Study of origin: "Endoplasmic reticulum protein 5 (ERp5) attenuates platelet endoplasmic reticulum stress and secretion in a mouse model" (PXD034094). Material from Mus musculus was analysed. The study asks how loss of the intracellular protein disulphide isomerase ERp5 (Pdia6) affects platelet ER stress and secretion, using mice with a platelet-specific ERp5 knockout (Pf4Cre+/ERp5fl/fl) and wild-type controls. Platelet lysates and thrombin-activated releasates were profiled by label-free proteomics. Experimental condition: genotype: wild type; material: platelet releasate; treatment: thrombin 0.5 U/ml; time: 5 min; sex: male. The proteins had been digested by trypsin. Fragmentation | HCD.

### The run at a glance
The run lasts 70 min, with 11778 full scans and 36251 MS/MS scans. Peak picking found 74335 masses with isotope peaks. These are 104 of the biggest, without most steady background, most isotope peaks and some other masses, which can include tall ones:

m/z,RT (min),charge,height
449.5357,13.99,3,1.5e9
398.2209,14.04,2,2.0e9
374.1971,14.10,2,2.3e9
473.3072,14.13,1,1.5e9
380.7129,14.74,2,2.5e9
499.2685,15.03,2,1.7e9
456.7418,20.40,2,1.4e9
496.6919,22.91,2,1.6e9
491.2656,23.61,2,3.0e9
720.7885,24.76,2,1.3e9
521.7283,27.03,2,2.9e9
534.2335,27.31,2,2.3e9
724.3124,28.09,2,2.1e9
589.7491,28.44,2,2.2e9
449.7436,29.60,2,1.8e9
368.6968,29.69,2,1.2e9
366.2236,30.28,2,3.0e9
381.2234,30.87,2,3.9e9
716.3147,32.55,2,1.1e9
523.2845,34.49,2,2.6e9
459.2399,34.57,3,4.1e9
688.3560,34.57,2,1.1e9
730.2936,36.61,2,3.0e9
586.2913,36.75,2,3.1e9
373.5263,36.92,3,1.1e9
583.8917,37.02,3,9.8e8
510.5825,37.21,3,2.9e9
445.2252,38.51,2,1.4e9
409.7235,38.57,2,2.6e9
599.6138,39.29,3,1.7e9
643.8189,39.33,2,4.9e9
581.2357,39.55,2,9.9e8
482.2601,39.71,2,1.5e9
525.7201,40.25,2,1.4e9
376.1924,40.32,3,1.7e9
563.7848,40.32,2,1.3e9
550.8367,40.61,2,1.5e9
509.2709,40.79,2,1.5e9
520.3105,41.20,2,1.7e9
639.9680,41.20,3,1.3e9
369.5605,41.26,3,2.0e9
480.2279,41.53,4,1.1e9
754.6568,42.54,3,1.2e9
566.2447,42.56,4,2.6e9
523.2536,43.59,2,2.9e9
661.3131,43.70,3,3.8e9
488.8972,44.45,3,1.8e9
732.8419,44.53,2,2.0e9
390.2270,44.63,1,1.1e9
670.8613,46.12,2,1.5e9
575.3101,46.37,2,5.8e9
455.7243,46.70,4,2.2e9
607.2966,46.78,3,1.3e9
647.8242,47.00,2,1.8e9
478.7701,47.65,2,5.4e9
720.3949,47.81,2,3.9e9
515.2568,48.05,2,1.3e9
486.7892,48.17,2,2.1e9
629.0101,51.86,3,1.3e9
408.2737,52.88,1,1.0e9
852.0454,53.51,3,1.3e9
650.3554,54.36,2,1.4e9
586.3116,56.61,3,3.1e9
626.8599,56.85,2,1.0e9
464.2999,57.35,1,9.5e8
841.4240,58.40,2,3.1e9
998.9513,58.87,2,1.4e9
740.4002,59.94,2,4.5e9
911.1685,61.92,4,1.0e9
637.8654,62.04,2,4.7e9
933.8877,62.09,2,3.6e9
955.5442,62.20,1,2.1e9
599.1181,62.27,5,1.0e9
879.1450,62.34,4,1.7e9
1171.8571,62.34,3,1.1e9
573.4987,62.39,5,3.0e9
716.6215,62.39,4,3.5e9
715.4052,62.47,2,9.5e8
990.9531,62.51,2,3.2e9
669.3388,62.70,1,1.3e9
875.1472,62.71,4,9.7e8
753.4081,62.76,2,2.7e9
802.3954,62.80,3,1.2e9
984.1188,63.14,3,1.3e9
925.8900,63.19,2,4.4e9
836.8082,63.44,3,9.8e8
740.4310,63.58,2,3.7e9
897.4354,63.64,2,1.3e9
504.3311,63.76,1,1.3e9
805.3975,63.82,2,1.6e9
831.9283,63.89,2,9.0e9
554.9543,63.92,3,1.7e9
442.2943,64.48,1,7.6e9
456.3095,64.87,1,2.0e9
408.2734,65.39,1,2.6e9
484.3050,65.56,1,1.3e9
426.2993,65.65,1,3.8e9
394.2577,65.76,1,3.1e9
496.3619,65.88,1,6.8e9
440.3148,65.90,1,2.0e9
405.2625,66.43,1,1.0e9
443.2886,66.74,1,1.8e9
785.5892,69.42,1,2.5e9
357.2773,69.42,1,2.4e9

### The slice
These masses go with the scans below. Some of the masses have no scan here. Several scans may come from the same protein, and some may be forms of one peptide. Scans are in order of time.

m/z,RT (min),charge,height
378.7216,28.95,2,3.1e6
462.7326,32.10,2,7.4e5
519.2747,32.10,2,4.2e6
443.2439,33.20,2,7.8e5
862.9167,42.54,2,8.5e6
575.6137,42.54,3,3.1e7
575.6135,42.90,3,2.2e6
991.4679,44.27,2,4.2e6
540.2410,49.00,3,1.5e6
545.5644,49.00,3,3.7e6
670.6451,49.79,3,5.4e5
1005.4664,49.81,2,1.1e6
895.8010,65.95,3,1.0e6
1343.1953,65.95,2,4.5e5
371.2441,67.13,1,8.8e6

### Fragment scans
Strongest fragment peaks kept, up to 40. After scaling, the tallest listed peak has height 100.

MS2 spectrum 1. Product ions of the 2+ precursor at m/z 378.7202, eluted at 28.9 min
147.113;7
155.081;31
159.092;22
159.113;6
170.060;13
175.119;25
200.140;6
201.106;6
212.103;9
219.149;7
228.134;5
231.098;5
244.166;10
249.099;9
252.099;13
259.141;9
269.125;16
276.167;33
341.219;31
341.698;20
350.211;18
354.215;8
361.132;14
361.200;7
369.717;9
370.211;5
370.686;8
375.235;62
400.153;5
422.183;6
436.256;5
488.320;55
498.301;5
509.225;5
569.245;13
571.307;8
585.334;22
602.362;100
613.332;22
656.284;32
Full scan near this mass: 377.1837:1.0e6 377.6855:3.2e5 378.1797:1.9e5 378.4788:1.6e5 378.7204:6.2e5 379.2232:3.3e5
Candidate peptides:
#1 GPNLVTR 99%
Fragment ions:
y5: 602.36
y3: 375.24
y4: 488.32
y2: 276.17
b2: 155.08
y1: 175.12
y5-NH3: 585.33
y6-NH3²⁺: 341.70
y6²⁺: 350.21
b3: 269.13
b3-NH3: 252.10
y2-NH3: 259.14
int. PN: 212.10
precursor-H2O²⁺: 369.72
int. NL-CO: 200.14
int. NL: 228.13
precursor-NH3²⁺: 370.21

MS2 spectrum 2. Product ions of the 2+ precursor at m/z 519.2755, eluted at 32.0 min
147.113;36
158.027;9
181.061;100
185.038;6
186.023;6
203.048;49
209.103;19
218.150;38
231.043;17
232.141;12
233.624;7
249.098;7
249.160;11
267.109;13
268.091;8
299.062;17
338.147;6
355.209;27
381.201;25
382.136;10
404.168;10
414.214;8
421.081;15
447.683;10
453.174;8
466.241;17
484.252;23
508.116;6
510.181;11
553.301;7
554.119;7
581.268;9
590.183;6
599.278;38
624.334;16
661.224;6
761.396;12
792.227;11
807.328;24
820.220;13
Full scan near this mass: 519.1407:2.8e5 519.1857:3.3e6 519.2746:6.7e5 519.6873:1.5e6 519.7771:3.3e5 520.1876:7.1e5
Candidate peptides:
#1 LYHAFSATK 99%
Fragment ions:
y1: 147.11
y7²⁺: 381.20
y6: 624.33
y7: 761.40
a2: 249.16
b3: 414.21
y5: 553.30

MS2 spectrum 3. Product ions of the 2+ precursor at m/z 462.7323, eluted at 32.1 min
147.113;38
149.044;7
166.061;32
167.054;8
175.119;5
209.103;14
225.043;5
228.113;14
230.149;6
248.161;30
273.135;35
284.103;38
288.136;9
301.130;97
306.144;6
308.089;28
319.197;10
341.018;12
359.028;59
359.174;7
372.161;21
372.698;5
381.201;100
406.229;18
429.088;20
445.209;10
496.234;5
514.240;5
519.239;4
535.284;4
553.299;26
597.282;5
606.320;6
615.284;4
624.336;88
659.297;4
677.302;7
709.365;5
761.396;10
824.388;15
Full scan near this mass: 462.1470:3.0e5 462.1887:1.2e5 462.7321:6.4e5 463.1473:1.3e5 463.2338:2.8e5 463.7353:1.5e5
Relative to scan 2, this peptide measures about 113.09 Da lighter. The two peak together, so the shorter may have broken off the longer in the ion source. Recurring here: that scan's y1, y5, y6, y7 and y7²⁺. Shifted by that mass: scan 2's b3 to 301.13 (b2 here).
Candidate peptides:
#1 YHAFSATK 99%
Fragment ions:
y7²⁺: 381.20
b2: 301.13
y6: 624.34
y1: 147.11
a2: 273.14
y2: 248.16
y5: 553.30
y4: 406.23
int. HA: 209.10
y7: 761.40
y3: 319.20
int. AFS-H2O: 288.14
b6: 677.30
y2-H2O: 230.15
int. AFS: 306.14
y6-H2O: 606.32
b4: 519.24
y5-H2O: 535.28
b6-H2O: 659.30

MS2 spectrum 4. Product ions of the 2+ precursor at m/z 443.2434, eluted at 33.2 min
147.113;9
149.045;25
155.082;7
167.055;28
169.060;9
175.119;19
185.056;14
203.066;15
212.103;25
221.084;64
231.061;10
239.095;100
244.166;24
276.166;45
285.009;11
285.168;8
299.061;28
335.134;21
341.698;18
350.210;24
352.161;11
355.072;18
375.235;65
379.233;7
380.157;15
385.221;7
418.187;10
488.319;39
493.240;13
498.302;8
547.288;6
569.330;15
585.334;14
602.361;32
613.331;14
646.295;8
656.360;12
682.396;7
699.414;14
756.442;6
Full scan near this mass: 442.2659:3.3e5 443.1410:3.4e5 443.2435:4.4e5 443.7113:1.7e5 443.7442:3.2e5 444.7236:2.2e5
Relative to scan 1, the neutral mass is about 129.05 Da heavier. Recurring here: scan 1's y1, y2, y3, y4, y5 and y6²⁺.
Candidate peptides:
#1 EGPNLVTR 99%
Fragment ions:
y3: 375.24
y2: 276.17
y4: 488.32
y5: 602.36
y6²⁺: 350.21
y1: 175.12
y6-NH3²⁺: 341.70
b4-H2O: 380.16
y5-NH3: 585.33
y6: 699.41
b5-H2O: 493.24
b2-H2O: 169.06
y7: 756.44

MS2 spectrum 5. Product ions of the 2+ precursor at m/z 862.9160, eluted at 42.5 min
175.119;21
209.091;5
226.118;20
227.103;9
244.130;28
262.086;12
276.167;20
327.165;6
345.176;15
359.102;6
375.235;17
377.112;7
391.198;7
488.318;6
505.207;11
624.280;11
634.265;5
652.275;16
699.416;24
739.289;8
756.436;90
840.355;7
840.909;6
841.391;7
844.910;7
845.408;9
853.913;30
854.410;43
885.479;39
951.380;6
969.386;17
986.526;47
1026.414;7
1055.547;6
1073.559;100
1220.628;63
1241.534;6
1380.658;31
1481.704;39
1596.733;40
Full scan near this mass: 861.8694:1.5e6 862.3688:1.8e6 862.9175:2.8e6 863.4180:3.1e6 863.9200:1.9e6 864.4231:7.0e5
Compared with scan 4, the neutral mass is about 839.35 Da heavier. Shared peaks include scan 4's y1, y2, y3, y4, y6 and y7.
Candidate peptides:
#1 KDTC[Carbamidomethyl]FSTEGPNLVTR 99%
Fragment ions:
y10: 1073.56
y7: 756.44
y11: 1220.63
y9: 986.53
precursor-NH3²⁺: 854.41
y14: 1596.73
y8: 885.48
y13: 1481.70
y12: 1380.66
precursor-H2O²⁺: 853.91
b2: 244.13
y6: 699.42
y1: 175.12
y2: 276.17
b2-H2O: 226.12
y3: 375.24
b5: 652.28
b3: 345.18
int. TC[Carbamidomethyl]: 262.09
a5: 624.28
b4: 505.21
b2-NH3: 227.10
int. DTC[Carbamidomethyl]: 377.11
b9: 1026.41
b7: 840.36
int. DTC[Carbamidomethyl]-H2O: 359.10
b3-H2O: 327.17
b8-H2O: 951.38
y4: 488.32
y10-H2O: 1055.55
b5-H2O: 634.27

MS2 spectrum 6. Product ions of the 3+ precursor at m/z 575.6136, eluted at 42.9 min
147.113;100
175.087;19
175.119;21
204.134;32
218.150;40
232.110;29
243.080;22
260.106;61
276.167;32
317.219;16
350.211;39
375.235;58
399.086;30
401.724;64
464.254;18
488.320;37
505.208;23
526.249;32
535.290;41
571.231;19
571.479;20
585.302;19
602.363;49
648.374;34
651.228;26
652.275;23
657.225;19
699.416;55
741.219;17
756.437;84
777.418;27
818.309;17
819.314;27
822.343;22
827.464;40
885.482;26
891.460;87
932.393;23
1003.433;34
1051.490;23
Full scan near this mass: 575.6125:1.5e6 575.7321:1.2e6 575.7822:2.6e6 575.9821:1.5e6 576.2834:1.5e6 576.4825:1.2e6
Same neutral mass as scan 5, in a different charge state and at about the same time. Recurring here: scan 5's b5, y1, y2, y3, y4, y6, y7 and y8.
Candidate peptides:
#1 KDTC[Carbamidomethyl]FSTEGPNLVTR 99%
Fragment ions:
y7: 756.44
y3: 375.24
y6: 699.42
y5: 602.36
y6²⁺: 350.21
y4: 488.32
y2: 276.17
y8: 885.48
b4: 505.21
b5: 652.28
b7-H2O: 822.34
y1: 175.12

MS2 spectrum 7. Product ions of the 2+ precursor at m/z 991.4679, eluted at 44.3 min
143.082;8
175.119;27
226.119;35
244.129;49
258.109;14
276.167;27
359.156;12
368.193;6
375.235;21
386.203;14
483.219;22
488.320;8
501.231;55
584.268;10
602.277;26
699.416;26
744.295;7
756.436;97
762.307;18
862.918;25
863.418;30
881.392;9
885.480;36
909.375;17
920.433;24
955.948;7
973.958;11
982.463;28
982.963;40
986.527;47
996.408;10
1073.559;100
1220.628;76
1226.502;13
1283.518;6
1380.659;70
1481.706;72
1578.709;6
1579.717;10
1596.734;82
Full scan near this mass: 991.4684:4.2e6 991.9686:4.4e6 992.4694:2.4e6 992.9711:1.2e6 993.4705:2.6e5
Against scan 6, the neutral mass is about 257.10 Da heavier. Recurring here: that scan's y1, y2, y3, y4, y6, y7 and y8. Shifted by that mass: that scan's b4 to 762.31 (b7 here), b5 to 909.38 (b8 here).
Candidate peptides:
#1 AADKDTC[Carbamidomethyl]FSTEGPNLVTR 99%
Fragment ions:
y10: 1073.56
y7: 756.44
y14: 1596.73
y11: 1220.63
y13: 1481.71
y12: 1380.66
b5: 501.23
int. DK: 244.13
y9: 986.53
precursor-NH3²⁺: 982.96
y8: 885.48
y15²⁺ M+1: 863.42
precursor-H2O²⁺: 982.46
y2: 276.17
y1: 175.12
b6: 602.28
y6: 699.42
y15²⁺: 862.92
y16²⁺: 920.43
b5-H2O: 483.22
y3: 375.24
b7: 762.31
b8: 909.38
b4: 386.20
b3: 258.11
b11: 1226.50
int. DKD: 359.16
y14-NH3: 1579.72
b6-H2O: 584.27
b9: 996.41
b2: 143.08
y4: 488.32
y17²⁺: 955.95
b7-H2O: 744.30
y14-H2O: 1578.71
b12: 1283.52
b4-H2O: 368.19

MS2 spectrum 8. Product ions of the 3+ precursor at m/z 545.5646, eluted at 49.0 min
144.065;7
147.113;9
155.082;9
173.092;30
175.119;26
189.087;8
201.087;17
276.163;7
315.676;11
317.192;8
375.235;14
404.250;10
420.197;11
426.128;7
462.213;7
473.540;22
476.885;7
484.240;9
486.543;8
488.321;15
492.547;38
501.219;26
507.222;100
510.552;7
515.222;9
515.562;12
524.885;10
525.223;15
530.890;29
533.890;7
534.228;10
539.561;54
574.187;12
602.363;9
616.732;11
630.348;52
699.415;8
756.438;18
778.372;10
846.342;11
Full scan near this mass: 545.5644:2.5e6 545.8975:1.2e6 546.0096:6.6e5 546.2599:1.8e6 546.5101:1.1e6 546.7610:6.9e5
Relative to scan 5, this peptide measures about 90.15 Da lighter. The peaks in common include that scan's y1, y3, y4, y6 and y7.
Candidate peptides:
#1 DTC[Carbamidomethyl]FSTEGPNLVTR + a calcium ion in place of two protons (+37.947 Da) (site open) 90%
Fragment ions:
y13³⁺: 507.22
precursor-H2O³⁺: 539.56
y1: 175.12
y12³⁺: 473.54
y7: 756.44
y4: 488.32
y3: 375.24
y11³⁺: 420.20
y5: 602.36
y6: 699.42
a2: 189.09
y8²⁺: 462.21

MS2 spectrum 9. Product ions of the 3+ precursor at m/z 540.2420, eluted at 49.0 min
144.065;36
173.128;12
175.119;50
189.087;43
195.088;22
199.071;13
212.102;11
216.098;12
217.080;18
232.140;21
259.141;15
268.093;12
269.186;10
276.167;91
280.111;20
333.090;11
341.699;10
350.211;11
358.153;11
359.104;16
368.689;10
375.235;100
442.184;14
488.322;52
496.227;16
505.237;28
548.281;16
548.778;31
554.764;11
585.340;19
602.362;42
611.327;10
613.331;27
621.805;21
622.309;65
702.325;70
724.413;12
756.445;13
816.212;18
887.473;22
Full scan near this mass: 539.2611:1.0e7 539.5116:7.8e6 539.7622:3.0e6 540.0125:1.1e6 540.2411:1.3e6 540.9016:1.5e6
Against scan 8, the neutral mass is about 15.97 Da lighter. Recurring here: that scan's y1, y3, y4, y5 and y7.
Candidate peptides:
#1 DTC[Carbamidomethyl]FSTEGPNLVTR plus a sodium ion in place of a proton (+21.982 Da), site not determined 90%
Fragment ions:
y3: 375.24
y2: 276.17
y4: 488.32
y1: 175.12
a2: 189.09
y5: 602.36
y11²⁺: 621.81
y5-NH3: 585.34
b2: 217.08
b3-H2O: 359.10
y10²⁺: 548.28
y2-NH3: 259.14
y7: 756.45
b2-H2O: 199.07
int. PN: 212.10
y6²⁺: 350.21
y6-NH3²⁺: 341.70

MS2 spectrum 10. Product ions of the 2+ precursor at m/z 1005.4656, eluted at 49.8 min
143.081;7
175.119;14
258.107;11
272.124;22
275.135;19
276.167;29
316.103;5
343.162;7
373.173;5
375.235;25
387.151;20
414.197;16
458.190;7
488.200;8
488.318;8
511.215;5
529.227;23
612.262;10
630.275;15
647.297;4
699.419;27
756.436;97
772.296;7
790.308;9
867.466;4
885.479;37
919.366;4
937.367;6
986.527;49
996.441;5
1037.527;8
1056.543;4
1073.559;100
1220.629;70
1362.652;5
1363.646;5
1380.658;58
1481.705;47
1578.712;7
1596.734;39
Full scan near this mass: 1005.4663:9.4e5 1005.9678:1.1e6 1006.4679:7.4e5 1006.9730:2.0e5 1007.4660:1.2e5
Relative to scan 7, the neutral mass is about 28.00 Da heavier. Recurring here: that scan's y7, y8, y9, y10, y11, y12, y13 and y14. Shifted by that mass: that scan's b4 to 414.20, b5 to 529.23, b6 to 630.28, b7 to 790.31, b8 to 937.37.
Candidate peptides:
#1 AADK[Formyl]DTC[Carbamidomethyl]FSTEGPNLVTR 80%
#2 [Formyl]-AADKDTC[Carbamidomethyl]FSTEGPNLVTR 5%
Too few site-determining ions to place the modification firmly.
Fragment ions for the leading candidate:
y10: 1073.56
y7: 756.44
y11: 1220.63
y12: 1380.66
y9: 986.53
y13: 1481.71
y14: 1596.73
y8: 885.48
y2: 276.17
y6: 699.42
y3: 375.24
b5: 529.23
int. DK[Formyl]: 272.12
int. DK[Formyl]D: 387.15
b4: 414.20
b6: 630.28
y1: 175.12
b3: 258.11
b6-H2O: 612.26
b7: 790.31
int. DK[Formyl]DT: 488.20
y4: 488.32
b2: 143.08
int. ADK[Formyl]: 343.16
y14-H2O: 1578.71
b7-H2O: 772.30
int. ADK[Formyl]D: 458.19
b8: 937.37
y12-H2O M+1: 1363.65
int. K[Formyl]DT: 373.17
b5-H2O: 511.22
y12-H2O: 1362.65
y8-H2O: 867.47
b8-H2O: 919.37

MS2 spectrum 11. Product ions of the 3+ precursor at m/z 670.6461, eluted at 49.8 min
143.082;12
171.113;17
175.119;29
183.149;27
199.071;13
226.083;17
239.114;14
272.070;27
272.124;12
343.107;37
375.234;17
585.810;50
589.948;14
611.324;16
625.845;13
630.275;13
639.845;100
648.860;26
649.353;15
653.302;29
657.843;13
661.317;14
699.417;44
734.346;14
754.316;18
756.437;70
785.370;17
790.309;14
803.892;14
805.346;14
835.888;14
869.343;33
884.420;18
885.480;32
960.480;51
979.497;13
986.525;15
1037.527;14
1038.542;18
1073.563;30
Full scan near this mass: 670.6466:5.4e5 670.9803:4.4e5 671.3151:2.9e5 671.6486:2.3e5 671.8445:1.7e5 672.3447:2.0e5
Relative to scan 7, the neutral mass is about 28.00 Da heavier. Shared peaks include that scan's b2, y1, y3, y6, y7, y8, y9 and y10. Shifted by that mass: that scan's b6 to 630.28, b7 to 790.31.
Candidate peptides:
#1 AADKDT[Formyl]C[Carbamidomethyl]FSTEGPNLVTR 55%
#2 [Formyl]-AADKDTC[Carbamidomethyl]FSTEGPNLVTR 15%
#3 AADK[Formyl]DTC[Carbamidomethyl]FSTEGPNLVTR 10%
Too few site-determining ions to place the modification firmly.
Fragment ions for the leading candidate:
y7: 756.44
y6: 699.42
y8: 885.48
y10: 1073.56
y1: 175.12
y3: 375.23
y9: 986.53
b7: 790.31
b6: 630.28
b2: 143.08

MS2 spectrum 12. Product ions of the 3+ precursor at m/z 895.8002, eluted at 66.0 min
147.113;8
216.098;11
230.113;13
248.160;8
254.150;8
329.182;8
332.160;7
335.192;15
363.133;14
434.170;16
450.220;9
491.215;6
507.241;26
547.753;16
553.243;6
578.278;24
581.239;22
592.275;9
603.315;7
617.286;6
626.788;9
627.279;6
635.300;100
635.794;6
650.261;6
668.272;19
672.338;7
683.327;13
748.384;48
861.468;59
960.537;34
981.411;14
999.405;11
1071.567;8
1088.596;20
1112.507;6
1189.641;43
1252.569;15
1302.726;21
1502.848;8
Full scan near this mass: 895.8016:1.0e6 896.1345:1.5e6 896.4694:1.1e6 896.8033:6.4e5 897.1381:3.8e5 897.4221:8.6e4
Candidate peptides:
#1 TNM[Oxidation]AFSPFSIASLLTQVLLGAGDSTK 99%
Fragment ions:
y7: 635.30
y9: 861.47
y8: 748.38
y12: 1189.64
y10: 960.54
y5: 507.24
y6: 578.28
b5: 581.24
y13: 1302.73
y11: 1088.60
b6: 668.27
b4: 434.17
y3: 335.19
b12-H2O: 1252.57
b3: 363.13
b9-H2O: 981.41
int. TQ: 230.11
b2: 216.10
y4: 450.22
y2: 248.16
y15: 1502.85
y11-NH3: 1071.57
int. TQV: 329.18
y1: 147.11
int. PFSIAS: 603.32
int. FSP: 332.16
b6-H2O: 650.26
y7-H2O: 617.29
a5: 553.24
b10: 1112.51

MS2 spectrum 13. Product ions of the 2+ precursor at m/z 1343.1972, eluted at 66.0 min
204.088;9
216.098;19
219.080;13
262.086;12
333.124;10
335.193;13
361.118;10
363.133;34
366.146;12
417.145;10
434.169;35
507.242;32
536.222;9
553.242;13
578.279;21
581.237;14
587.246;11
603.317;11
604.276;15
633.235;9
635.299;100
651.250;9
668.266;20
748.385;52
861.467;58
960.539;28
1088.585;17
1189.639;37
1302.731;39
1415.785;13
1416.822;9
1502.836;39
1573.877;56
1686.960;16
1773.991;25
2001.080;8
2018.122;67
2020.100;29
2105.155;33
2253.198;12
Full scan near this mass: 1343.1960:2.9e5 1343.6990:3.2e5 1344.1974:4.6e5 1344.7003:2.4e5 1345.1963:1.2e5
Same neutral mass as scan 12, in a different charge state and at about the same time. Shared peaks include that scan's y7, y8, y9, y10, y11, y12, y13 and y15.
Candidate peptides:
#1 TNM[Oxidation]AFSPFSIASLLTQVLLGAGDSTK 99%
Fragment ions:
y7: 635.30
y20: 2018.12
y9: 861.47
y16: 1573.88
y8: 748.39
y15: 1502.84
y13: 1302.73
y12: 1189.64
b4: 434.17
b3: 363.13
y21: 2105.16
y5: 507.24
y10: 960.54
y18: 1773.99
y6: 578.28
b6: 668.27
b2: 216.10
y11: 1088.59
y17: 1686.96
b6-CH4SO: 604.28
b5: 581.24
y14: 1415.79
a5: 553.24
int. M[Oxidation]A: 219.08
y3: 335.19
int. NM[Oxidation]: 262.09
int. M[Oxidation]AF: 366.15
int. PFSIAS: 603.32
b4-NH3: 417.15
int. NM[Oxidation]A: 333.12
b6-NH3: 651.25
y20-NH3: 2001.08

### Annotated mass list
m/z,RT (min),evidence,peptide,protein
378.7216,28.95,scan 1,GPNLVTR,Alb
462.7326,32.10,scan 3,YHAFSATK,Serping1
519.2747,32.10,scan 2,LYHAFSATK,Serping1
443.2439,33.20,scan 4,EGPNLVTR,Alb
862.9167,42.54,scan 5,KDTC[Carbamidomethyl]FSTEGPNLVTR,Alb
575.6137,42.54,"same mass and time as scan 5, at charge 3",KDTC[Carbamidomethyl]FSTEGPNLVTR,Alb
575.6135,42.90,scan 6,KDTC[Carbamidomethyl]FSTEGPNLVTR,Alb
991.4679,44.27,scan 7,AADKDTC[Carbamidomethyl]FSTEGPNLVTR,Alb
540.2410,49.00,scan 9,"DTC[Carbamidomethyl]FSTEGPNLVTR plus a sodium ion in place of a proton (+21.982 Da), site not determined",Alb
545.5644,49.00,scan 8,"DTC[Carbamidomethyl]FSTEGPNLVTR and a calcium ion in place of two protons (+37.947 Da), position not fixed by the fragments",Alb
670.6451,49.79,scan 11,AADKDT[Formyl]C[Carbamidomethyl]FSTEGPNLVTR (site uncertain),Alb
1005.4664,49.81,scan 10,AADK[Formyl]DTC[Carbamidomethyl]FSTEGPNLVTR (site uncertain),Alb
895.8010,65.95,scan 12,TNM[Oxidation]AFSPFSIASLLTQVLLGAGDSTK,Serping1
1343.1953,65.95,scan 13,TNM[Oxidation]AFSPFSIASLLTQVLLGAGDSTK,Serping1
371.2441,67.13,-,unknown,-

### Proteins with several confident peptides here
- Scans 1, 4, 5, 6, 7, 8, 9, 10 and 11: 5 peptides of Albumin (Alb, P07724). These scans cover residues 585-602 of its 608 residues.
- Scans 2, 3, 12 and 13: 3 peptides of Plasma protease C1 inhibitor (Serping1, P97290). These scans cover residues 158-166 and 170-195 of its 504 residues.